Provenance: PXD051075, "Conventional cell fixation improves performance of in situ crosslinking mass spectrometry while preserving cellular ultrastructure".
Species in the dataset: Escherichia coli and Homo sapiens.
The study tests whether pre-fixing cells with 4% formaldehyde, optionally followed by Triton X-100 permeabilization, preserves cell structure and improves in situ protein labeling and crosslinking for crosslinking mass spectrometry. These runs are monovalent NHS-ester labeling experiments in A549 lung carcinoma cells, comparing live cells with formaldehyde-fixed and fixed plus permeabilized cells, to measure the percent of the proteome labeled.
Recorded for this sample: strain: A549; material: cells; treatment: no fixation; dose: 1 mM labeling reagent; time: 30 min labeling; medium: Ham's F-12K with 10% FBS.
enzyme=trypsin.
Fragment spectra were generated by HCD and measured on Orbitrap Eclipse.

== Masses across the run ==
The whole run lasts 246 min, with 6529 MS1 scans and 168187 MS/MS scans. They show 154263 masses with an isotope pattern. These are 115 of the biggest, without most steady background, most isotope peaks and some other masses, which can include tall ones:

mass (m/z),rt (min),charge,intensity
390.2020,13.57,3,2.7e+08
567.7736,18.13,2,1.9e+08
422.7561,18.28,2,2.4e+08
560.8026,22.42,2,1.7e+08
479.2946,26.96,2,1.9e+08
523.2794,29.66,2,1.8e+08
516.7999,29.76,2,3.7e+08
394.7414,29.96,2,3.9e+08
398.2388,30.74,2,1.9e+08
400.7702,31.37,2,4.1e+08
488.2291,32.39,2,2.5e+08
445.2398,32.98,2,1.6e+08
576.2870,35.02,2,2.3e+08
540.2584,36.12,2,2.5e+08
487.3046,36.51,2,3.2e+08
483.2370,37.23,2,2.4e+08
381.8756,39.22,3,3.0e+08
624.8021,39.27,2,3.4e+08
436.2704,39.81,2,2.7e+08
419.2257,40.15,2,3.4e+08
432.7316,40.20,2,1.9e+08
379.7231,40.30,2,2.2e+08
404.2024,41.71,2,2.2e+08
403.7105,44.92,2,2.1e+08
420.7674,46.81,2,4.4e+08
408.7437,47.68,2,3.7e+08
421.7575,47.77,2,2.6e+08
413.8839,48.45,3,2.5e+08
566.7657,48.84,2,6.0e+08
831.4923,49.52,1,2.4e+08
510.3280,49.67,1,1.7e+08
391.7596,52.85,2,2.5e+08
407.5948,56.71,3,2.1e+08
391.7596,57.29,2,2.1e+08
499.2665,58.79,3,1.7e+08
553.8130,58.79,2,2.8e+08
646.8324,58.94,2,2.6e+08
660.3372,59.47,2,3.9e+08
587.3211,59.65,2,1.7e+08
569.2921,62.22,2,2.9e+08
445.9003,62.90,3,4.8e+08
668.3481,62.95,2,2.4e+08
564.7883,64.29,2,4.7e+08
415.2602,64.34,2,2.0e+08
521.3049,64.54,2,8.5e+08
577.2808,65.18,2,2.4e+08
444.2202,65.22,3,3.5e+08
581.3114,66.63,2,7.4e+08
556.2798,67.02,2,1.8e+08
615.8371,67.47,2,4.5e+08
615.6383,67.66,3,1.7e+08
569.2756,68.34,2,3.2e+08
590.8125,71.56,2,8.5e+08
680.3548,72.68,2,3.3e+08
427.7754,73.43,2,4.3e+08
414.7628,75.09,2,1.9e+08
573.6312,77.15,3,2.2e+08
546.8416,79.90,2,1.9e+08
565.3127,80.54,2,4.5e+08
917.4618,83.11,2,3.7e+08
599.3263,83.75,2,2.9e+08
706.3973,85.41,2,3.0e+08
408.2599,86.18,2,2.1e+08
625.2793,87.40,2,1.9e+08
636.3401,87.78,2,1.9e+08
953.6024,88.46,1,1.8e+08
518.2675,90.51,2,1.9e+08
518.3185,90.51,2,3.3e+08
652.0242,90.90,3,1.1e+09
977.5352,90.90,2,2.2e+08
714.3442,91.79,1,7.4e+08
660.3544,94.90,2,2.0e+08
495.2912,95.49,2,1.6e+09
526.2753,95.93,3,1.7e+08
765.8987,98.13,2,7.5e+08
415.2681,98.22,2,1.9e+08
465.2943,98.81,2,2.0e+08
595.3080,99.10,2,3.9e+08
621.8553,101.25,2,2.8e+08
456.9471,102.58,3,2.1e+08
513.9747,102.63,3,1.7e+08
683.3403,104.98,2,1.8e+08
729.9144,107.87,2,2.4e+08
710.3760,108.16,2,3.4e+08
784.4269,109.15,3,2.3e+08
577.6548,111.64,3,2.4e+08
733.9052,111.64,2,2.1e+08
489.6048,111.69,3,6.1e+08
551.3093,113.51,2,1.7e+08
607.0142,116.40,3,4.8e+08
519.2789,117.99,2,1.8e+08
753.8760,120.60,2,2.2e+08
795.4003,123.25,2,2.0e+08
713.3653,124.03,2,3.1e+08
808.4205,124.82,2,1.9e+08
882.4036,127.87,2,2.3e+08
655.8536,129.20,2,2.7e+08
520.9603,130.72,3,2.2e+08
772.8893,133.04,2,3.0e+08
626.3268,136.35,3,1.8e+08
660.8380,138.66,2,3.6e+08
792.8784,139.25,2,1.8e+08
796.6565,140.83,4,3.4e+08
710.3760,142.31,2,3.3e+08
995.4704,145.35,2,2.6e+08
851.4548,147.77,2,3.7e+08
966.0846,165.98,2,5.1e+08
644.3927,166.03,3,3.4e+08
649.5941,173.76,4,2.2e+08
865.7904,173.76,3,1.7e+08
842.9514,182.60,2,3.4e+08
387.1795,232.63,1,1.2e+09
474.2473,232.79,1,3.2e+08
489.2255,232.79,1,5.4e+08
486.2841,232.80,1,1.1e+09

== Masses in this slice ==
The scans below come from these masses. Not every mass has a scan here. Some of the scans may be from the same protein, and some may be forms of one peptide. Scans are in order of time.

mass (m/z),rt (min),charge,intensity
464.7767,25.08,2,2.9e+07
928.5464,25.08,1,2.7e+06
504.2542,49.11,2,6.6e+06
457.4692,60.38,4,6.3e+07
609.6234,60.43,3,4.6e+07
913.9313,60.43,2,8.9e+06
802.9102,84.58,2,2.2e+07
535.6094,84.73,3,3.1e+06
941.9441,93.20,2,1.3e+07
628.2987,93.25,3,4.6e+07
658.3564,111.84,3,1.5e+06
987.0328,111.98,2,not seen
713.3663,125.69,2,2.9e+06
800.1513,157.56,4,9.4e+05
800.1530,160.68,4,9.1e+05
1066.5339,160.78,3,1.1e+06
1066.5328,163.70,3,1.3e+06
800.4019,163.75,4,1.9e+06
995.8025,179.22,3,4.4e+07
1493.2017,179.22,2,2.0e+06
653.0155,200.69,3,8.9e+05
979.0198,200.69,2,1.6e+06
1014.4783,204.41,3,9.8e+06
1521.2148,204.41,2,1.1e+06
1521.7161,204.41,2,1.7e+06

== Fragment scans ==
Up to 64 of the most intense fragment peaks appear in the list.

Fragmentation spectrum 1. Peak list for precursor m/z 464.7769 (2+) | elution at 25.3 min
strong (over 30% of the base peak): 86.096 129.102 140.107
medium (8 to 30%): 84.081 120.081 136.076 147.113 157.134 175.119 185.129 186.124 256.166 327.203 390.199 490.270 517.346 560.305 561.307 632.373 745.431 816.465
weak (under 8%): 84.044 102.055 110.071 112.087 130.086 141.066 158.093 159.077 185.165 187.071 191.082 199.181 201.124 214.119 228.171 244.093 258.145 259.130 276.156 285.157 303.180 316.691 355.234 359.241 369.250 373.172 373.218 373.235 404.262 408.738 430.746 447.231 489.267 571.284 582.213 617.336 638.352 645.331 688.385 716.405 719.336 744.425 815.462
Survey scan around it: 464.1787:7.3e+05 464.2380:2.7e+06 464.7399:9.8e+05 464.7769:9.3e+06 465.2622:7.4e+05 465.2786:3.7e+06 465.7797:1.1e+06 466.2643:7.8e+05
Ion assignments: Imm-E-H2O at 84.044, Imm-K-NH3 at 84.081, Imm-L/I at 86.096, Imm-E at 102.055, y1-H2O at 129.102, y1-NH3 at 130.086, y1 at 147.113, a2 at 157.134, b2 at 185.129, y2-H2O at 258.145, y2-NH3 at 259.130, y2 at 276.156, int(AVN) at 285.157, b6 2+ at 327.203, int(K(+56.03)AV) at 355.234, b3 at 369.250, y3-NH3 at 373.172, y3 at 390.199, y4 at 489.267, y5 at 560.305, y6 at 744.425, y7 at 815.462
Best hit: IAK(+56.03)AVNEK (90%)
Source protein: Alpha-enolase (ENO1, P06733)

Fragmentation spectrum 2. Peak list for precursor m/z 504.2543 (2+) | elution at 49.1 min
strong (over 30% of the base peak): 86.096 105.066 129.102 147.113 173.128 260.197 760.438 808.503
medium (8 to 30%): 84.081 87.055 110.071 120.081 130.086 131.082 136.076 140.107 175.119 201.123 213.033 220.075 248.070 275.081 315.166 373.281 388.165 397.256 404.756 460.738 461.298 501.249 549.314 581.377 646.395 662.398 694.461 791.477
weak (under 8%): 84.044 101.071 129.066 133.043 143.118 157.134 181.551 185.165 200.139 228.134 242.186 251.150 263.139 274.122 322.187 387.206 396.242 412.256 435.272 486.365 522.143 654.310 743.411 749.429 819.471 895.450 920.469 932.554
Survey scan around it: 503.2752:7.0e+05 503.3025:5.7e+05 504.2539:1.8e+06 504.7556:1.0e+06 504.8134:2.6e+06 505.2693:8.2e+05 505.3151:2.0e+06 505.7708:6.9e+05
Ion assignments: Imm-K-NH3 at 84.081, Imm-L/I at 86.096, Imm-N at 87.055, y1-H2O at 129.102, y1-NH3 at 130.086, Imm-C(cam) at 133.043, y1 at 147.113, a2 at 220.075, y2-H2O at 242.186, b2 at 248.070, y2 at 260.197, y3 at 373.281, int(C(+57.02)LL) at 387.206, int(NC(+57.02)L) at 388.165, y7 2+ at 460.738, y4 at 486.365, int(NC(+57.02)LL) at 501.249, b4 at 522.143, y5 at 646.395, y6-NH3 at 743.411, y6 at 760.438, y7 at 920.469
Best hit: SC(+57.02)NC(+57.02)LLLK (99%)
Source protein: Alpha-enolase (ENO1, P06733)

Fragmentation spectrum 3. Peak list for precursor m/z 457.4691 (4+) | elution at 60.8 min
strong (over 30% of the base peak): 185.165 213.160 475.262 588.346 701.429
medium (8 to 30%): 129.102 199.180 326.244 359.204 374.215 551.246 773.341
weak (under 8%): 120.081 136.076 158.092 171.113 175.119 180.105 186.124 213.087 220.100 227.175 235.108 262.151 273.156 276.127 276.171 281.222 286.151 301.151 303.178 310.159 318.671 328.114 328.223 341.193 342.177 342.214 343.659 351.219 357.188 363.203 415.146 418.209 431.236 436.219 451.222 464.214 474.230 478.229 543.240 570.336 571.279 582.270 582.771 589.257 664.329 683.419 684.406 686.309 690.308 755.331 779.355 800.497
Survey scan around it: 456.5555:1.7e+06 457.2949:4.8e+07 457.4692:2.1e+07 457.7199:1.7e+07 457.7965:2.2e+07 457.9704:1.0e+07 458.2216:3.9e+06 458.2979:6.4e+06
Ion assignments: Imm-F at 120.081, Imm-Y at 136.076, y1-NH3 at 158.092, y1 at 175.119, y3 2+ at 180.105, y2 at 262.151, b3 at 273.156, b5 2+ at 276.127, y8 3+ at 301.151, int(PDD) at 328.114, y3-H2O at 341.193, y3-NH3 at 342.177, y6 2+ at 343.659, y3 at 359.204, int(FKS) at 363.203, int(SPDD) at 415.146, b4-H2O at 418.209, b4 at 436.219, y8 2+ at 451.222, int(GKYD) at 464.214, y4 at 474.230, int(DFKS) at 478.229, b5 at 551.246, b10 2+ at 571.279, y10 2+ at 582.270, y10 2+ M+1 at 582.771, y5 at 589.257, b6 at 664.329, y6 at 686.309, y7-H2O at 755.331, y7 at 773.341, b7 at 779.355
Best hit: SGKYDLDFKSPDDPSR (99%)
Source protein: Alpha-enolase (ENO1, P06733)
Another precursor seems to contribute: LVIITAGAR [z=2] - b2 at 213.160, y3 at 303.178, b3 at 326.244, y4 at 374.215, y5 at 475.262, y6 at 588.346, y7 at 701.429, y8 at 800.497

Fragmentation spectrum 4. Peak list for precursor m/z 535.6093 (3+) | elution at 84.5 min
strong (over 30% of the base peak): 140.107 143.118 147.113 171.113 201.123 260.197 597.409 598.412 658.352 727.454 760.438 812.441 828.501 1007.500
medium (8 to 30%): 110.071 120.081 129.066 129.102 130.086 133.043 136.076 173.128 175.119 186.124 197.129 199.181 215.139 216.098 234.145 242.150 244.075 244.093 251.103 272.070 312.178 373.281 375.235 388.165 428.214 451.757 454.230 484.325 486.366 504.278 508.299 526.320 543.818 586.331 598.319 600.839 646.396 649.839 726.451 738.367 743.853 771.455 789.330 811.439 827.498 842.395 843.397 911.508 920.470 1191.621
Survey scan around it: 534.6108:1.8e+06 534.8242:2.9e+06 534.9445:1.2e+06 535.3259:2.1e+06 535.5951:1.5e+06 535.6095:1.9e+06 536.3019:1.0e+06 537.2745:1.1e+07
Against scan 2, this peptide measures about 597.31 Da heavier. Shared peaks include that scan's y1, y2, y3, y4, y5, y6 and y7.
Ion assignments: y1-H2O at 129.102, y1-NH3 at 130.086, Imm-C(cam) at 133.043, a2 at 143.118, y1 at 147.113, b2 at 171.113, y2 at 260.197, y3 at 373.281, int(NC(+57.02)L) at 388.165, int(NEK(+56.03)) at 428.214, y4 at 486.366, b5 at 598.319, y5 at 646.396, y6 at 760.438, y7 at 920.470, y8 at 1007.500, y9 at 1191.621
Best hit: AVNEK(+56.03)SC(+57.02)NC(+57.02)LLLK (90%)
Source protein: Alpha-enolase (ENO1, P06733)

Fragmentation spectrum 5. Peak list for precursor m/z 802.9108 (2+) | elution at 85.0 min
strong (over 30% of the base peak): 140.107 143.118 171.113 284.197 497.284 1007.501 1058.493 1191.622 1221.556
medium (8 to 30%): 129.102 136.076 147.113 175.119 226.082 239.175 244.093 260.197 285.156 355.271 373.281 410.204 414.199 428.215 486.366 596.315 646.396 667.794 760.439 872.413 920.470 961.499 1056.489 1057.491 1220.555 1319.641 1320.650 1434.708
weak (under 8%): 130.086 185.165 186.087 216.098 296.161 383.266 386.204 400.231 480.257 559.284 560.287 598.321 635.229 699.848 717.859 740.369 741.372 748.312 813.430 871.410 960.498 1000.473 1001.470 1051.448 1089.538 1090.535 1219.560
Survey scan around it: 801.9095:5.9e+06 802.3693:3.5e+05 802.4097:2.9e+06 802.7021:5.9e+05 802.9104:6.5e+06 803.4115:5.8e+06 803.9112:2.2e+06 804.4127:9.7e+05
Same neutral mass as scan 4, in a different charge state. Recurring here: that scan's y2, y3, y4, y5, y6, y7, y8 and y9.
Ion assignments: y1-H2O at 129.102, y1-NH3 at 130.086, a2 at 143.118, y1 at 147.113, b2 at 171.113, int(NE-CO) at 216.098, int(NE-H2O) at 226.082, int(NE) at 244.093, y2 at 260.197, b3 at 285.156, y3-H2O at 355.271, y3 at 373.281, a4 at 386.204, int(NEK(+56.03)-H2O) at 410.204, b4 at 414.199, int(NEK(+56.03)) at 428.215, y4 at 486.366, y9 2+ at 596.315, b5 at 598.321, y5 at 646.396, y11 2+ at 717.859, y6 at 760.439, y7 at 920.470, y8 at 1007.501, y9 at 1191.622, y11 at 1434.708
Best hit: AVNEK(+56.03)SC(+57.02)NC(+57.02)LLLK (90%)
Source protein: Alpha-enolase (ENO1, P06733)

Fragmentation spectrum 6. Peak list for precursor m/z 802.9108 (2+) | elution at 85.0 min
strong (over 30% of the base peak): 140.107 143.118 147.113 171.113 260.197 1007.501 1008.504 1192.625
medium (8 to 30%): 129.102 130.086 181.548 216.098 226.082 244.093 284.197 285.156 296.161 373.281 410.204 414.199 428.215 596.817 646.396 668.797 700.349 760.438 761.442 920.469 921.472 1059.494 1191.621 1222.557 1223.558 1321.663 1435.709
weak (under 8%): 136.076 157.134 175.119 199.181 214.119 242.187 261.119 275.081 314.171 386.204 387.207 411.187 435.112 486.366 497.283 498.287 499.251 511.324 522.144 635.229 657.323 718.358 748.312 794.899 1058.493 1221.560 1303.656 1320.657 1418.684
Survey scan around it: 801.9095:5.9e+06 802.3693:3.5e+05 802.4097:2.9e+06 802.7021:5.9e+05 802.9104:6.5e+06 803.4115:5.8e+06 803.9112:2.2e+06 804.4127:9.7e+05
The same precursor as scan 5 and at about the same time. Recurring here: that scan's y2, y3, y4, y5, y6, y7, y8 and y9.
Ion assignments: y1-H2O at 129.102, y1-NH3 at 130.086, a2 at 143.118, y1 at 147.113, b2 at 171.113, y2-H2O at 242.187, y2 at 260.197, b3 at 285.156, y3 at 373.281, a4 at 386.204, int(C(+57.02)LL) at 387.207, int(NEK(+56.03)-H2O) at 410.204, b4 at 414.199, int(NEK(+56.03)) at 428.215, int(C(+57.02)NC(+57.02)) at 435.112, y4 at 486.366, int(SC(+57.02)NC(+57.02)) at 522.144, y5 at 646.396, y6 at 760.438, y7 at 920.469, y8 at 1007.501, y9 at 1191.621, y10 at 1320.657
Best hit: AVNEK(+56.03)SC(+57.02)NC(+57.02)LLLK (90%)
Source protein: Alpha-enolase (ENO1, P06733)

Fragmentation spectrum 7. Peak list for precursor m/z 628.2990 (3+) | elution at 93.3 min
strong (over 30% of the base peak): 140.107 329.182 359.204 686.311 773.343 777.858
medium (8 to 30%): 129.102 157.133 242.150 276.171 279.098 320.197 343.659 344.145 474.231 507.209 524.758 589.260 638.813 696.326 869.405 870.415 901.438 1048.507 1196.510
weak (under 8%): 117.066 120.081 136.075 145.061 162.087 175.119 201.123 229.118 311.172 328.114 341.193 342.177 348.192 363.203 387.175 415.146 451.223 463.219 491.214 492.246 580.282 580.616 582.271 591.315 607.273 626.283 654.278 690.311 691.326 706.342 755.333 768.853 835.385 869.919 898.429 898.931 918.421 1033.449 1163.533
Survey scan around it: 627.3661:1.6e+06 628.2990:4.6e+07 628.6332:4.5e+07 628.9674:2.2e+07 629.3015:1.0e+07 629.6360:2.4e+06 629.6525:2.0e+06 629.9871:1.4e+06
Compared with scan 3, this peptide measures about 56.03 Da heavier. The peaks in common include that scan's y3, y4, y5, y6, y6 2+, y7, y8 2+ and y10 2+. Shifted by that mass: scan 3's b3 to 329.182, b4 to 492.246, b5 to 607.273, b7 to 835.385.
Ion assignments: a2 at 117.066, Imm-F at 120.081, Imm-Y at 136.075, b2 at 145.061, y1 at 175.119, int(DL-CO) at 201.123, int(DL) at 229.118, int(GK(+56.03)) at 242.150, int(FK) at 276.171, int(YD) at 279.098, b3-H2O at 311.172, int(K(+56.03)Y-CO) at 320.197, int(PDD) at 328.114, b3 at 329.182, y3-H2O at 341.193, y3-NH3 at 342.177, y6 2+ at 343.659, int(DLD) at 344.145, int(K(+56.03)Y) at 348.192, y3 at 359.204, int(FKS) at 363.203, y7 2+ at 387.175, int(SPDD) at 415.146, y8 2+ at 451.223, int(K(+56.03)YD) at 463.219, y4 at 474.231, int(DLDF) at 491.214, b4 at 492.246, int(YDLD) at 507.209, y9 2+ at 524.758, y14 3+ at 580.282, y14 3+ M+1 at 580.616, y10 2+ at 582.271, y5 at 589.260, b5 at 607.273, y11 2+ at 638.813, y6 at 686.311, y12 2+ at 696.326, y7-H2O at 755.333, y13-H2O 2+ at 768.853, y7 at 773.343, y13 2+ at 777.858, b7 at 835.385, y14 2+ at 869.919, y14 2+ M+1 at 870.415, y15 2+ at 898.429, y15 2+ M+1 at 898.931, y8 at 901.438, y9 at 1048.507, y10 at 1163.533
Best hit: SGK(+56.03)YDLDFKSPDDPSR (90%)
Source protein: Alpha-enolase (ENO1, P06733)

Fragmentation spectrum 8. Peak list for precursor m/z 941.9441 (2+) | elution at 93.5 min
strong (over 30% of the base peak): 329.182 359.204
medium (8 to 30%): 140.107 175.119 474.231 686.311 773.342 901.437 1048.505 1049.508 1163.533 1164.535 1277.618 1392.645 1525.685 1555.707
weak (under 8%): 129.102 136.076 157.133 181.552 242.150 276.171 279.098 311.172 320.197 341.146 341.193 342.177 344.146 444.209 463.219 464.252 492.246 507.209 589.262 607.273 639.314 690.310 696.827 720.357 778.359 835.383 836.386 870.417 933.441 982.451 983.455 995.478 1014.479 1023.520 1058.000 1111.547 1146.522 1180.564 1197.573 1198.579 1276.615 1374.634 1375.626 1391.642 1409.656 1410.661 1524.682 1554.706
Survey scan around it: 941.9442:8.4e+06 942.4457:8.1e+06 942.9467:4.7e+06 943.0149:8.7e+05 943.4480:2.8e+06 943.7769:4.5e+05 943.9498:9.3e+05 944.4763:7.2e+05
Same neutral mass as scan 7, at another charge and at about the same time. Recurring here: scan 7's y3, y4, y5, y6, y7, y8, y9 and y10.
Ion assignments: Imm-Y at 136.076, y1 at 175.119, int(GK(+56.03)) at 242.150, int(FK) at 276.171, int(YD) at 279.098, b3-H2O at 311.172, b3 at 329.182, y3-H2O at 341.193, y3-NH3 at 342.177, int(DLD) at 344.146, y3 at 359.204, int(K(+56.03)YD) at 463.219, a4 at 464.252, y4 at 474.231, b4 at 492.246, int(YDLD) at 507.209, y5 at 589.262, b5 at 607.273, y6 at 686.311, b6 at 720.357, y7 at 773.342, b7 at 835.383, y8 at 901.437, b8 at 982.451, y9 at 1048.505, y10 at 1163.533, b10 at 1197.573, y11 at 1276.615, y12 at 1391.642, b12 at 1409.656, b13 at 1524.682, y13 at 1554.706
Best hit: SGK(+56.03)YDLDFKSPDDPSR (80%) / something else (20%)
Source protein: Alpha-enolase (ENO1, P06733), if the peptide is right

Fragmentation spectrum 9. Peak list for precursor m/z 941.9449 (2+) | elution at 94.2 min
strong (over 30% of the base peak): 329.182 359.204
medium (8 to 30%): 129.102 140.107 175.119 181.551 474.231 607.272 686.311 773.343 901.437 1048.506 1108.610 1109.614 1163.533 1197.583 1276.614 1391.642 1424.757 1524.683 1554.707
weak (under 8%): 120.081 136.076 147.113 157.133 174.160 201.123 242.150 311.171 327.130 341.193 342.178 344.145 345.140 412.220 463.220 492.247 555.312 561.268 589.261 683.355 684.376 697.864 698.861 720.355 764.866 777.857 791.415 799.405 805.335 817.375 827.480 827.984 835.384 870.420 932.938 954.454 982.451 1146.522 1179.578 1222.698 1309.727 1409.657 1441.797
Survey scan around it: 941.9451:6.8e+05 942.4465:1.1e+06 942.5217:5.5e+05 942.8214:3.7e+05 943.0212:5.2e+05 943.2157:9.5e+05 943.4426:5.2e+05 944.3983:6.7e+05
The same neutral mass as scan 7, in a different charge state. Recurring here: scan 7's y4, y5, y6, y7, y8, y9, y10 and y13 2+.
Ion assignments: Imm-F at 120.081, Imm-Y at 136.076, y1 at 175.119, int(GK(+56.03)) at 242.150, b3-H2O at 311.171, b3 at 329.182, y3-H2O at 341.193, y3-NH3 at 342.178, int(DLD) at 344.145, y3 at 359.204, int(K(+56.03)YD) at 463.220, y4 at 474.231, b4 at 492.247, y5 at 589.261, b5 at 607.272, y6 at 686.311, b6 at 720.355, y7 at 773.343, y13 2+ at 777.857, b7-H2O at 817.375, b7 at 835.384, y8 at 901.437, prec-H2O 2+ at 932.938, a8 at 954.454, b8 at 982.451, y9 at 1048.506, y10 at 1163.533, b10-H2O at 1179.578, b10 at 1197.583, y11 at 1276.614, y12 at 1391.642, b12 at 1409.657, b13 at 1524.683, y13 at 1554.707
Best hit: SGK(+56.03)YDLDFKSPDDPSR (90%)
Source protein: Alpha-enolase (ENO1, P06733)

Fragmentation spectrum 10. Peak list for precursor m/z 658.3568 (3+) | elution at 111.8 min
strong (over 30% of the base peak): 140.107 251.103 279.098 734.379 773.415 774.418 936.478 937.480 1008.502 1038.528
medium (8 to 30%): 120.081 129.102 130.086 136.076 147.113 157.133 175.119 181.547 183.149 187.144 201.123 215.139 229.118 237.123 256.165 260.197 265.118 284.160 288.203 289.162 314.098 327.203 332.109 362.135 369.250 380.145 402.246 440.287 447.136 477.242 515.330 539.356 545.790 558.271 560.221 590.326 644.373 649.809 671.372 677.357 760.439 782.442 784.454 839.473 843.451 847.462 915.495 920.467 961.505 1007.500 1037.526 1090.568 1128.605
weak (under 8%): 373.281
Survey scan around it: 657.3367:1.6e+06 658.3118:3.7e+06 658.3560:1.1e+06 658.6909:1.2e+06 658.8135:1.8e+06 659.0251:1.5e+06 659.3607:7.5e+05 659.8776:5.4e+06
Ion assignments: y1-H2O at 129.102, y1-NH3 at 130.086, y1 at 147.113, a2 at 157.133, y3 2+ at 187.144, y2 at 260.197, b6 2+ at 327.203, b3 at 369.250, y3 at 373.281, b4 at 440.287, b5 at 539.356, y6 at 760.439, b7 at 782.442, y7 at 920.467, y8 at 1007.500, y8 M+1 at 1008.502
Best hit: IAK(+56.03)AVNEK(+56.03)SC(+57.02)NC(+57.02)LLLK (40%) / something else (60%)
Source protein: Alpha-enolase (ENO1, P06733), if the peptide is right

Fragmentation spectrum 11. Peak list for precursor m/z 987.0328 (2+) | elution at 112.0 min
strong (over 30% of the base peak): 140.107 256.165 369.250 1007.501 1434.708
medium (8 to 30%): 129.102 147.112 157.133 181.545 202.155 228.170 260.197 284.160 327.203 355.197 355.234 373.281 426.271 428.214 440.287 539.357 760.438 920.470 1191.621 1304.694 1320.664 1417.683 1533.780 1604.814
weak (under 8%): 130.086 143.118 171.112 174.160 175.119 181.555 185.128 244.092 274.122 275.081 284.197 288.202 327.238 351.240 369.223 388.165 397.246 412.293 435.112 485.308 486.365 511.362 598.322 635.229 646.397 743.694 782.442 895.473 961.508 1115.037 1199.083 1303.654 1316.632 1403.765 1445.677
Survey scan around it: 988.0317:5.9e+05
Compared with scan 5, the neutral mass is about 368.24 Da heavier. The peaks in common include scan 5's y3, y4, y5, y6, y7, y8, y9 and y11. Shifted by that mass: scan 5's b2 to 539.357 (b5 here), b4 to 782.442 (b7 here).
Ion assignments: y1-H2O at 129.102, y1-NH3 at 130.086, int(AV-CO) at 143.118, y1 at 147.112, a2 at 157.133, int(AV) at 171.112, b2 at 185.128, int(AK(+56.03)-CO) at 228.170, int(NE) at 244.092, int(AK(+56.03)) at 256.165, y2 at 260.197, int(C(+57.02)L) at 274.122, int(C(+57.02)N) at 275.081, int(AK(+56.03)A) at 327.203, b3-H2O at 351.240, int(K(+56.03)AV) at 355.234, b3 at 369.250, y3 at 373.281, int(NC(+57.02)L) at 388.165, a4 at 412.293, int(AK(+56.03)AV) at 426.271, int(NEK(+56.03)) at 428.214, int(C(+57.02)NC(+57.02)) at 435.112, b4 at 440.287, y4 at 486.365, a5 at 511.362, b5 at 539.357, y5 at 646.397, y6 at 760.438, b7 at 782.442, y7 at 920.470, y8 at 1007.501, y9 at 1191.621, y10 at 1320.664, y11-NH3 at 1417.683, y11 at 1434.708, y12 at 1533.780, y13 at 1604.814
Best hit: IAK(+56.03)AVNEK(+56.03)SC(+57.02)NC(+57.02)LLLK (90%)
Source protein: Alpha-enolase (ENO1, P06733)

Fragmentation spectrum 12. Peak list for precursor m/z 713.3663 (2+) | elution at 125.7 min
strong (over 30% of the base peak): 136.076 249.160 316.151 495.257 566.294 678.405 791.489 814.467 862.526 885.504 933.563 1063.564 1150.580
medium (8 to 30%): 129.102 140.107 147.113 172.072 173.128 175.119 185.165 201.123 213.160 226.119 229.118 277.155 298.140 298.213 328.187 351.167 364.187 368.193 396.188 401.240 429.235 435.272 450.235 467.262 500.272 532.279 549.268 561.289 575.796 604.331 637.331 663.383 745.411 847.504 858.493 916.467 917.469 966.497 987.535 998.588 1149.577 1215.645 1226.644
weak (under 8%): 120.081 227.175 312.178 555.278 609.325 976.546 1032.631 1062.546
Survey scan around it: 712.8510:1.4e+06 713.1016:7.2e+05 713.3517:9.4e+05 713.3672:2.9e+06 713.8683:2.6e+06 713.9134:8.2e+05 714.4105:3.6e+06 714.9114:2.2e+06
Ion assignments: y1-H2O at 129.102, Imm-Y at 136.076, y1 at 147.113, a2 at 249.160, b2 at 277.155, b3 at 364.187, y10-H2O 2+ at 566.294, y5 at 609.325, y9 at 1062.546, y10 at 1149.577
Best hit: YISPDQLADLYK (90%)
Source protein: Alpha-enolase (ENO1, P06733)

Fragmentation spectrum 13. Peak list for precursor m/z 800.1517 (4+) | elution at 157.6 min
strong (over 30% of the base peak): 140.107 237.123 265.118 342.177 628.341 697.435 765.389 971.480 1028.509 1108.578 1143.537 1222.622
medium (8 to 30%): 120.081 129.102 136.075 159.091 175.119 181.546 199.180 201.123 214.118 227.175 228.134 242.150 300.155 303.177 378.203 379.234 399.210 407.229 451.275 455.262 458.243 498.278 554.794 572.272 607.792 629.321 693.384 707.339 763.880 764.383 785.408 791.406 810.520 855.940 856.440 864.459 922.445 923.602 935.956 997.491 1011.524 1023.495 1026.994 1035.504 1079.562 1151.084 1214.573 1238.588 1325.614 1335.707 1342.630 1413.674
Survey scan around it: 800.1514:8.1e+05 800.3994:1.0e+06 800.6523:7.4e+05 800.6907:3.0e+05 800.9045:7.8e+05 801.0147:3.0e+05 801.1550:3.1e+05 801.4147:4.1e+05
Ion assignments: Imm-W at 159.091, y1 at 175.119, b2 at 214.118, b3 at 342.177, y3 at 399.210, b4 at 455.262, y4 at 498.278, y5 at 629.321, y7 at 785.408, y15 2+ at 855.940, y15 2+ M+1 at 856.440, y16 2+ at 935.956, y8 at 971.480, b10-H2O at 997.491, y18-NH3 2+ at 1026.994, y9 at 1028.509, y18 2+ at 1035.504
Best hit: VNQIGSVTESLQAC(+57.02)K(+57.02)LAQANGWGVMVSHR (35%) / something else (65%)
Source protein: Alpha-enolase (ENO1, P06733), if the peptide is right

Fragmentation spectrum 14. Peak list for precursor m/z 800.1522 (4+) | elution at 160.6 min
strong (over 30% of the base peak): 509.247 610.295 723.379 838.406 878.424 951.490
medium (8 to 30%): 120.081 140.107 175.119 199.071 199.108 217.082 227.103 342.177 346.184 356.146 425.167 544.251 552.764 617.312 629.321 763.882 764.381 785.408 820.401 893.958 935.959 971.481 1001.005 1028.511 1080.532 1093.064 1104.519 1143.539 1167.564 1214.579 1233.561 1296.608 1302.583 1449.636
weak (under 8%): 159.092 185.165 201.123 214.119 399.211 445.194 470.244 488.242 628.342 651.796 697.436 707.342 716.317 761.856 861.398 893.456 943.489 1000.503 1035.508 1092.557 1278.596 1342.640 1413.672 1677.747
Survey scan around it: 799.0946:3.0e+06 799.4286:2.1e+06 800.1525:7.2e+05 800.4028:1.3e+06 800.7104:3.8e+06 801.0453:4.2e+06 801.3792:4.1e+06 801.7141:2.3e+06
Ion assignments: Imm-W at 159.092, y1 at 175.119, b2 at 214.119, b3 at 342.177, y3 at 399.211, y5 at 629.321, y7 at 785.408, b16 2+ at 893.456, b16 2+ M+1 at 893.958, y16 2+ at 935.959, y8 at 971.481, y9 at 1028.511, y18 2+ at 1035.508
Best hit: VNQIGSVTESLQAC(+57.02)K(+57.02)LAQANGWGVMVSHR (35%) / something else (65%)
Source protein: Alpha-enolase (ENO1, P06733), if the peptide is right

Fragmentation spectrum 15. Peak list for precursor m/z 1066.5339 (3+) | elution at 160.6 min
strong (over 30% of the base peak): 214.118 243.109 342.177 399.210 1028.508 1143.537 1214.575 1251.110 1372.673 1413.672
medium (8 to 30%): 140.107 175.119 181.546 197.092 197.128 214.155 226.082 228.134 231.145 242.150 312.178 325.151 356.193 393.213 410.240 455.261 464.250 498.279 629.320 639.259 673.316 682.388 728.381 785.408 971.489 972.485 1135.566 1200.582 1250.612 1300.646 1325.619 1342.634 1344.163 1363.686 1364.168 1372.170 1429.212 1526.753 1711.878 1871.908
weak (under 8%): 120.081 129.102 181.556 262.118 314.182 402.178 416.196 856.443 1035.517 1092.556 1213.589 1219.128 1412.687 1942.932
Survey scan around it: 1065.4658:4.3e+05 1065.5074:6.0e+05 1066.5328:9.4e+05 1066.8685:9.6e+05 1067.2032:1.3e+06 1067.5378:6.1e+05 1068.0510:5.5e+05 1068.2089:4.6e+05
Ion assignments: y1 at 175.119, b2-NH3 at 197.092, b2 at 214.118, int(QI-CO) at 214.155, int(QI) at 242.150, int(NQ) at 243.109, y2 at 312.178, a3 at 314.182, b3-NH3 at 325.151, b3 at 342.177, int(NQI) at 356.193, y3 at 399.210, b4 at 455.261, y4 at 498.279, y5 at 629.320, y6 at 728.381, y7 at 785.408, y8 at 971.489, y8 M+1 at 972.485, y9 at 1028.508, y18 2+ at 1035.517, y20 2+ at 1135.566, y11 at 1213.589, y22 2+ at 1250.612, y22 2+ M+1 at 1251.110, y25 2+ at 1372.170, y13 at 1412.687
Best hit: VNQIGSVTESLQAC(+57.02)K(+57.02)LAQANGWGVMVSHR (70%) / something else (30%)
Source protein: Alpha-enolase (ENO1, P06733), if the peptide is right

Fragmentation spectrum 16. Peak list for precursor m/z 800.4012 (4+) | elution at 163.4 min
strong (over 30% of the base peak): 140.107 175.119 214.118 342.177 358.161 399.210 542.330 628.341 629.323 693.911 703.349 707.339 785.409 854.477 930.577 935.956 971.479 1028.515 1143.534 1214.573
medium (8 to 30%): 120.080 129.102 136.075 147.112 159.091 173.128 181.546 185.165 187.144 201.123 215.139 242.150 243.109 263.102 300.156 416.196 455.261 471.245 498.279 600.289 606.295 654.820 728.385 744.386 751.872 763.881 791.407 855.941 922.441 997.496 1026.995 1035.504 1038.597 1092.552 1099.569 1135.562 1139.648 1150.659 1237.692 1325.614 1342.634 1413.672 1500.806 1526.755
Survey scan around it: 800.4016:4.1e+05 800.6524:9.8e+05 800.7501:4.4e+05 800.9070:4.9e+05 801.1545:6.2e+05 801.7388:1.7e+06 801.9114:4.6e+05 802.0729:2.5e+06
Ion assignments: Imm-W at 159.091, int(VT-CO) at 173.128, y1 at 175.119, int(VT) at 201.123, b2 at 214.118, int(QI) at 242.150, int(NQ) at 243.109, b3 at 342.177, y3 at 399.210, int(AC(+57.02)K(+56.03)) at 416.196, b4 at 455.261, y4 at 498.279, y5 at 629.323, y13 2+ at 707.339, y6 at 728.385, y14 2+ at 763.881, y7 at 785.409, y15 2+ at 855.941, y16 2+ at 935.956, y8 at 971.479, b10-H2O at 997.496, y18-NH3 2+ at 1026.995, y9 at 1028.515, y18 2+ at 1035.504, y20 2+ at 1135.562, y10 at 1143.534, y11 at 1214.573, y12-NH3 at 1325.614, y12 at 1342.634, y13 at 1413.672, y14 at 1526.755
Best hit: VNQIGSVTESLQAC(+57.02)K(+56.03)LAQAN(+0.98)GWGVMVSHR selected as M+1 (40%) / something else (60%)
Source protein: Alpha-enolase (ENO1, P06733), if the peptide is right

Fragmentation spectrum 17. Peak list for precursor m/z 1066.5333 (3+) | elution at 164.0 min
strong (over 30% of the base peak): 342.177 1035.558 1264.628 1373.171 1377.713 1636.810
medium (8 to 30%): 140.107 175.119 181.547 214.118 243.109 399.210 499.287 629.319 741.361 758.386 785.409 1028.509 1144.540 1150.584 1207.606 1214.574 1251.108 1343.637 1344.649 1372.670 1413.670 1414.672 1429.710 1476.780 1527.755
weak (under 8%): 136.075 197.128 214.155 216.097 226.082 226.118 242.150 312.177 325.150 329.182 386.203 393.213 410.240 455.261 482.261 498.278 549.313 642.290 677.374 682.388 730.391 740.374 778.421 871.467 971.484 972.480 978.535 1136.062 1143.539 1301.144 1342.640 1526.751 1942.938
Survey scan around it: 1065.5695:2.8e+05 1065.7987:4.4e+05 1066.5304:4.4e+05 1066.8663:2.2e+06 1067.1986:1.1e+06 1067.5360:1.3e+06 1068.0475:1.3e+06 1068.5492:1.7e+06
Ion assignments: y1 at 175.119, b2 at 214.118, y2 at 312.177, b3-NH3 at 325.150, int(SLQ) at 329.182, b3 at 342.177, int(QIGS) at 386.203, y3 at 399.210, b4 at 455.261, y4 at 498.278, y5 at 629.319, y7 at 785.409, y8 at 971.484, y8 M+1 at 972.480, y9 at 1028.509, y10 at 1143.539, y10 M+1 at 1144.540, y11 at 1214.574, y12 at 1342.640, y12 M+1 at 1343.637, y12 M+2 at 1344.649, y13 at 1413.670, y13 M+1 at 1414.672, y14 at 1526.751
Best hit: VNQIGSVTESLQAC(+57.02)K(+56.03)LAQAN(+0.98)GWGVMVSHR (40%) / something else (60%)
Source protein: Alpha-enolase (ENO1, P06733), if the peptide is right

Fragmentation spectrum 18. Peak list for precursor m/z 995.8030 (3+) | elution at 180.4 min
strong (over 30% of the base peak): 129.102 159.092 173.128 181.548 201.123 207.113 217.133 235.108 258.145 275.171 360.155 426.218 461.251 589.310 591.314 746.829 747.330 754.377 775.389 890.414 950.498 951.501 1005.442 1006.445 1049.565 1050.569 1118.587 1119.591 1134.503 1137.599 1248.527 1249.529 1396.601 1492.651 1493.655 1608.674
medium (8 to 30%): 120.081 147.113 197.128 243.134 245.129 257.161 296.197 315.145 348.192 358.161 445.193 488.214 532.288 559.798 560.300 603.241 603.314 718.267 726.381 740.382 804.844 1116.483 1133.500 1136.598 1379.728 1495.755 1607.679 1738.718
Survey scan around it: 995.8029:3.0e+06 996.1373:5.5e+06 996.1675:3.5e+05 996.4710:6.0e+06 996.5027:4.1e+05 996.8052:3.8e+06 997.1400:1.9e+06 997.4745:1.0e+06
Ion assignments: Imm-F at 120.081, y1-H2O at 129.102, y1 at 147.113, Imm-W at 159.092, int(SI-CO) at 173.128, int(PV) at 197.128, int(SI) at 201.123, a2 at 207.113, int(PF-CO) at 217.133, b2 at 235.108, int(IE) at 243.134, int(PF) at 245.129, y2-H2O at 257.161, y2-NH3 at 258.145, y2 at 275.171, int(PVV) at 296.197, int(WQ) at 315.145, b3 at 348.192, int(IED) at 358.161, int(DPF) at 360.155, b7 2+ at 426.218, int(SIED) at 445.193, y3 at 461.251, int(PFDQ) at 488.214, y4 at 532.288, b10-H2O 2+ at 559.798, b10-H2O 2+ M+1 at 560.300, y5 at 589.310, b5 at 591.314, int(PFDQD) at 603.241, int(PFDQDD) at 718.267, a6 at 726.381, y12 2+ at 746.829, y12 2+ M+1 at 747.330, b6 at 754.377, y6 at 775.389, y7 at 890.414, b8 at 950.498, b8 M+1 at 951.501, y8 at 1005.442, y8 M+1 at 1006.445, b9 at 1049.565, b9 M+1 at 1050.569, y9-NH3 at 1116.483, b10-H2O at 1118.587, b10-H2O M+1 at 1119.591, y9 at 1133.500, y9 M+1 at 1134.503, b10 at 1136.598, b10 M+1 at 1137.599, y10 at 1248.527, y12 at 1492.651, y13 at 1607.679
Best hit: SFIKDYPVVSIEDPFDQDDWGAWQK (99%)
Source protein: Alpha-enolase (ENO1, P06733)

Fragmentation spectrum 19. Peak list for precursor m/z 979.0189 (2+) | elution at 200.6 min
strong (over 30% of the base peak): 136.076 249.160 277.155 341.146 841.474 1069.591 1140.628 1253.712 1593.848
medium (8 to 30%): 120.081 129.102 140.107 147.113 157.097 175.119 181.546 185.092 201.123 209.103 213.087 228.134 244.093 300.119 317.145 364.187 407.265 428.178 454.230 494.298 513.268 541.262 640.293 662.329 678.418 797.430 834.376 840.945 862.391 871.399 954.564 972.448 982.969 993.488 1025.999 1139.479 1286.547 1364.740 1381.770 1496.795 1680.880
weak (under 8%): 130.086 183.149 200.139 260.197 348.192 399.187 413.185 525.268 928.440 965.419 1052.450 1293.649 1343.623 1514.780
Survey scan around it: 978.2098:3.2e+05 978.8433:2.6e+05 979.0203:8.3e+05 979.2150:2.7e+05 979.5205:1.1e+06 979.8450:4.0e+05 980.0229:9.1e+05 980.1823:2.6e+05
Relative to scan 12, the neutral mass is about 531.31 Da heavier. Recurring here: scan 12's b2, b3 and y1. Moved by the same mass: that scan's y5 to 1140.628 (y9 here), y9 to 1593.848 (y13 here), y10 to 1680.880 (y14 here).
Ion assignments: Imm-F at 120.081, y1-H2O at 129.102, y1-NH3 at 130.086, Imm-Y at 136.076, y1 at 147.113, int(SP-CO) at 157.097, int(SP) at 185.092, int(IS) at 201.123, int(PD) at 213.087, int(DQ) at 244.093, a2 at 249.160, y2 at 260.197, b2 at 277.155, int(SPD) at 300.119, int(PDQ) at 341.146, int(YK(+56.03)) at 348.192, b3 at 364.187, y3 at 407.265, int(SPDQ) at 428.178, int(PDQL) at 454.230, y4 at 494.298, int(PDQLA) at 525.268, int(PDQLAD) at 640.293, y5 at 678.418, y13 2+ at 797.430, y14 2+ at 840.945, y6 at 841.474, y7 at 954.564, y8 at 1069.591, y9 at 1140.628, y10 at 1253.712, y11-NH3 at 1364.740, y11 at 1381.770, y12 at 1496.795, y13 at 1593.848, y14 at 1680.880
Best hit: YISPDQLADLYK(+56.03)SFIK (90%)
Source protein: Alpha-enolase (ENO1, P06733)

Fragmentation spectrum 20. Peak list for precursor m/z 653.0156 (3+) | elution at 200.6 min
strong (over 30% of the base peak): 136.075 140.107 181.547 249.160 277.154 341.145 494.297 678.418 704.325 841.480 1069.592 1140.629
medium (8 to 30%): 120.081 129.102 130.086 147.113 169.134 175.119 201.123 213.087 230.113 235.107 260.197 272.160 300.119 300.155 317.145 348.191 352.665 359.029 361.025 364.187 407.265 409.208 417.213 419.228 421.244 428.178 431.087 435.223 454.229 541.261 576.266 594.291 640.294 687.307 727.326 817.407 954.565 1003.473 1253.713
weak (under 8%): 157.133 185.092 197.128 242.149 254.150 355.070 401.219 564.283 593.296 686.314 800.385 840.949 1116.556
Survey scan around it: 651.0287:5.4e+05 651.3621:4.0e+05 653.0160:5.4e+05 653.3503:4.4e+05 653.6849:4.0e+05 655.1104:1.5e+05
Same neutral mass as scan 19, at another charge and at about the same time. Recurring here: scan 19's y4, y5, y6, y7, y8, y9, y10 and y14 2+.
Ion assignments: Imm-F at 120.081, y1-H2O at 129.102, y1-NH3 at 130.086, Imm-Y at 136.075, y1 at 147.113, int(SP) at 185.092, int(IS) at 201.123, int(PD) at 213.087, int(SF) at 235.107, int(QL) at 242.149, a2 at 249.160, int(K(+56.03)S-H2O) at 254.150, y2 at 260.197, int(K(+56.03)S) at 272.160, b2 at 277.154, int(SPD) at 300.119, int(LAD) at 300.155, int(PDQ) at 341.145, int(YK(+56.03)) at 348.191, b3 at 364.187, int(K(+56.03)SF-H2O) at 401.219, y3 at 407.265, int(YK(+56.03)S-H2O) at 417.213, int(K(+56.03)SF) at 419.228, y6 2+ at 421.244, int(SPDQ) at 428.178, int(YK(+56.03)S) at 435.223, int(PDQL) at 454.229, y4 at 494.297, b5 at 576.266, int(PDQLAD) at 640.294, y5 at 678.418, b6-H2O at 686.314, b6 at 704.325, b7-NH3 at 800.385, b7 at 817.407, y14 2+ at 840.949, y6 at 841.480, y7 at 954.565, b9 at 1003.473, y8 at 1069.592, b10 at 1116.556, y9 at 1140.629, y10 at 1253.713
Best hit: YISPDQLADLYK(+56.03)SFIK (90%)
Source protein: Alpha-enolase (ENO1, P06733)

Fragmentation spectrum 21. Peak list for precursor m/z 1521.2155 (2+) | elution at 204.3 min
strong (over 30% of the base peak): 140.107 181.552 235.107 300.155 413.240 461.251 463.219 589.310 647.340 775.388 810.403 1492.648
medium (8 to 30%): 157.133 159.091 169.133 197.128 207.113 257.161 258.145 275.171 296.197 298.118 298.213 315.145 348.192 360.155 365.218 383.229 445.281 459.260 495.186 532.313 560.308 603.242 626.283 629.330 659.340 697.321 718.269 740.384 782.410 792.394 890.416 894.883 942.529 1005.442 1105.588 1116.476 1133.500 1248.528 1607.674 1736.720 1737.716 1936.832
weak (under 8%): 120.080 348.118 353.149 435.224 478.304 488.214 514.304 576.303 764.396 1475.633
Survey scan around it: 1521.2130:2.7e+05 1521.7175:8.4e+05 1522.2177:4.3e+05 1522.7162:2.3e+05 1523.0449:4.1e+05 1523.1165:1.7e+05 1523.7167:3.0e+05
Relative to scan 18, the neutral mass is about 56.03 Da heavier. Shared peaks include scan 18's y5, y6, y7, y8, y9, y10, y12 and y13. Moved by the same mass: that scan's b5 to 647.340, b6 to 810.403, b9 to 1105.588.
Ion assignments: Imm-F at 120.080, Imm-W at 159.091, int(PV-CO) at 169.133, int(PV) at 197.128, a2 at 207.113, b2 at 235.107, y2-H2O at 257.161, y2-NH3 at 258.145, y2 at 275.171, int(PVV) at 296.197, int(IK(+56.03)) at 298.213, int(K(+56.03)D) at 300.155, int(WQ) at 315.145, b3 at 348.192, int(DPF) at 360.155, int(PVVS) at 383.229, int(IK(+56.03)D) at 413.240, int(FIK(+56.03)) at 445.281, int(YPVV) at 459.260, y3 at 461.251, int(K(+56.03)DY) at 463.219, int(PFDQ) at 488.214, b4-H2O at 514.304, b4 at 532.313, int(FIK(+56.03)D) at 560.308, int(IK(+56.03)DY) at 576.303, y5 at 589.310, int(PFDQD) at 603.242, b5-H2O at 629.330, b5 at 647.340, int(PFDQDD) at 718.269, y6 at 775.388, a6 at 782.410, b6-H2O at 792.394, b6 at 810.403, y7 at 890.416, y8 at 1005.442, b9 at 1105.588, y9-NH3 at 1116.476, y9 at 1133.500, y10 at 1248.528, y12-NH3 at 1475.633, y12 at 1492.648, y13 at 1607.674, y14 at 1736.720, y14 M+1 at 1737.716, y16 at 1936.832
Best hit: SFIK(+56.03)DYPVVSIEDPFDQDDWGAWQK (90%)
Source protein: Alpha-enolase (ENO1, P06733)

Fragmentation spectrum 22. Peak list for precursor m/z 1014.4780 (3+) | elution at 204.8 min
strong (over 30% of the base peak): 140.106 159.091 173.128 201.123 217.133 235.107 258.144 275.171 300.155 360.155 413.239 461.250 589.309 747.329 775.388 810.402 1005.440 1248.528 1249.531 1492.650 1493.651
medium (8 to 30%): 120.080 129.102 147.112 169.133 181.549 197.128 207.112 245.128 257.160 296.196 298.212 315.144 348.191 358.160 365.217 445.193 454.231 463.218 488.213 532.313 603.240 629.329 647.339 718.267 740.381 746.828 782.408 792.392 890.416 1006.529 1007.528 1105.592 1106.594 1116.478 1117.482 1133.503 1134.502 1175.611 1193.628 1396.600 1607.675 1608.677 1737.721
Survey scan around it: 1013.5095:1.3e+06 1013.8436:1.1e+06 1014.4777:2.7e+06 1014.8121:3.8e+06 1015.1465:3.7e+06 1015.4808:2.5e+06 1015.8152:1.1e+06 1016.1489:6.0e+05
The same neutral mass as scan 21, in a different charge state. Shared peaks include that scan's y5, y6, y7, y8, y9, y10, y12 and y13.
Ion assignments: Imm-F at 120.080, y1-H2O at 129.102, y1 at 147.112, Imm-W at 159.091, int(PV-CO) at 169.133, int(SI-CO) at 173.128, int(PV) at 197.128, int(SI) at 201.123, a2 at 207.112, int(PF-CO) at 217.133, b2 at 235.107, int(PF) at 245.128, y2-H2O at 257.160, y2-NH3 at 258.144, y2 at 275.171, int(PVV) at 296.196, int(IK(+56.03)) at 298.212, int(K(+56.03)D) at 300.155, int(WQ) at 315.144, b3 at 348.191, int(IED) at 358.160, int(DPF) at 360.155, int(IK(+56.03)D) at 413.239, int(SIED) at 445.193, b7 2+ at 454.231, y3 at 461.250, int(K(+56.03)DY) at 463.218, int(PFDQ) at 488.213, b4 at 532.313, y5 at 589.309, int(PFDQD) at 603.240, b5-H2O at 629.329, b5 at 647.339, int(PFDQDD) at 718.267, y12 2+ at 746.828, y6 at 775.388, a6 at 782.408, b6-H2O at 792.392, b6 at 810.402, y7 at 890.416, y8 at 1005.440, b8 at 1006.529, b8 M+1 at 1007.528, b9 at 1105.592, y9-NH3 at 1116.478, y9-NH3 M+1 at 1117.482, y9 at 1133.503, y9 M+1 at 1134.502, y10 at 1248.528, y10 M+1 at 1249.531, y12 at 1492.650, y12 M+1 at 1493.651, y13 at 1607.675, y13 M+1 at 1608.677
Best hit: SFIK(+56.03)DYPVVSIEDPFDQDDWGAWQK (90%)
Source protein: Alpha-enolase (ENO1, P06733)

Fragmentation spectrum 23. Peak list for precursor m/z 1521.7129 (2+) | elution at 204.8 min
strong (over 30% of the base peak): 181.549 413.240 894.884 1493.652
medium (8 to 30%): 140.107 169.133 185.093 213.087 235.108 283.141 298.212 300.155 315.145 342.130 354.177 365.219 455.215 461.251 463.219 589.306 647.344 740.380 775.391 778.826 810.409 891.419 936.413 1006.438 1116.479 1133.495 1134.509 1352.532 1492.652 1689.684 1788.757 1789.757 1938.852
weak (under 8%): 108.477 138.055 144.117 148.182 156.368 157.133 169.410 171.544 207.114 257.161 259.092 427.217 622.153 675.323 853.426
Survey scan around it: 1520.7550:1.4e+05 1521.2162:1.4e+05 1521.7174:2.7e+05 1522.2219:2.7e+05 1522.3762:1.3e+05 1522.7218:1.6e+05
Ion assignments: a2 at 207.114, b2 at 235.108, y2-H2O at 257.161, y3 at 461.251, y5 at 589.306, b5 at 647.344, y6 at 775.391, b6 at 810.409, y9-NH3 at 1116.479, y9 at 1133.495, y12 at 1492.652, y12 M+1 at 1493.652
Best hit: SFIK(+56.03)DYPVVSIEDPFDQDDWGAWQK selected as M+1 (40%) / something else (60%)
Source protein: Alpha-enolase (ENO1, P06733), if the peptide is right

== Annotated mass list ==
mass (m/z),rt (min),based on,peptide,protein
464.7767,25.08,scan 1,IAK(+56.03)AVNEK,ENO1
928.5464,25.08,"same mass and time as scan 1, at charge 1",IAK(+56.03)AVNEK,ENO1
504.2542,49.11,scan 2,SC(+57.02)NC(+57.02)LLLK,ENO1
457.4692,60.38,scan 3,SGKYDLDFKSPDDPSR,ENO1
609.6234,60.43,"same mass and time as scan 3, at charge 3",SGKYDLDFKSPDDPSR,ENO1
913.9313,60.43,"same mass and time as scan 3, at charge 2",SGKYDLDFKSPDDPSR,ENO1
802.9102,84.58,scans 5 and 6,AVNEK(+56.03)SC(+57.02)NC(+57.02)LLLK,ENO1
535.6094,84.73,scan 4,AVNEK(+56.03)SC(+57.02)NC(+57.02)LLLK,ENO1
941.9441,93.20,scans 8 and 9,SGK(+56.03)YDLDFKSPDDPSR,ENO1
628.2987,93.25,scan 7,SGK(+56.03)YDLDFKSPDDPSR,ENO1
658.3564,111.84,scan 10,IAK(+56.03)AVNEK(+56.03)SC(+57.02)NC(+57.02)LLLK (only a guess),"ENO1, if the peptide is right"
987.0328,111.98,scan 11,IAK(+56.03)AVNEK(+56.03)SC(+57.02)NC(+57.02)LLLK,ENO1
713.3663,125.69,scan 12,YISPDQLADLYK,ENO1
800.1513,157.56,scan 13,VNQIGSVTESLQAC(+57.02)K(+57.02)LAQANGWGVMVSHR (only a guess),"ENO1, if the peptide is right"
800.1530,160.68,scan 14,VNQIGSVTESLQAC(+57.02)K(+57.02)LAQANGWGVMVSHR (only a guess),"ENO1, if the peptide is right"
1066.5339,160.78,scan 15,VNQIGSVTESLQAC(+57.02)K(+57.02)LAQANGWGVMVSHR (uncertain),"ENO1, if the peptide is right"
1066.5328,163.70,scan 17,VNQIGSVTESLQAC(+57.02)K(+56.03)LAQAN(+0.98)GWGVMVSHR (only a guess),"ENO1, if the peptide is right"
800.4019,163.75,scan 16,VNQIGSVTESLQAC(+57.02)K(+56.03)LAQAN(+0.98)GWGVMVSHR selected as M+1 (only a guess),"ENO1, if the peptide is right"
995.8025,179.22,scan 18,SFIKDYPVVSIEDPFDQDDWGAWQK,ENO1
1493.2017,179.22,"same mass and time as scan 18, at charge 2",SFIKDYPVVSIEDPFDQDDWGAWQK,ENO1
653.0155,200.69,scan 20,YISPDQLADLYK(+56.03)SFIK,ENO1
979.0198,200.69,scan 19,YISPDQLADLYK(+56.03)SFIK,ENO1
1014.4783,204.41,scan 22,SFIK(+56.03)DYPVVSIEDPFDQDDWGAWQK,ENO1
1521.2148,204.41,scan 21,SFIK(+56.03)DYPVVSIEDPFDQDDWGAWQK,ENO1
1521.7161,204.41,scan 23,SFIK(+56.03)DYPVVSIEDPFDQDDWGAWQK selected as M+1 (only a guess),"ENO1, if the peptide is right"

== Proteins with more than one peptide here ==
- Scans 1, 2, 3, 4, 5, 6, 7, 9, 11, 12, 18, 19, 20, 21 and 22: 8 peptides of Alpha-enolase (ENO1, P06733). These scans cover residues 254-306 and 328-343 of its 434 residues. Scans 8, 10, 13, 14, 15, 16, 17 and 23 may belong here too.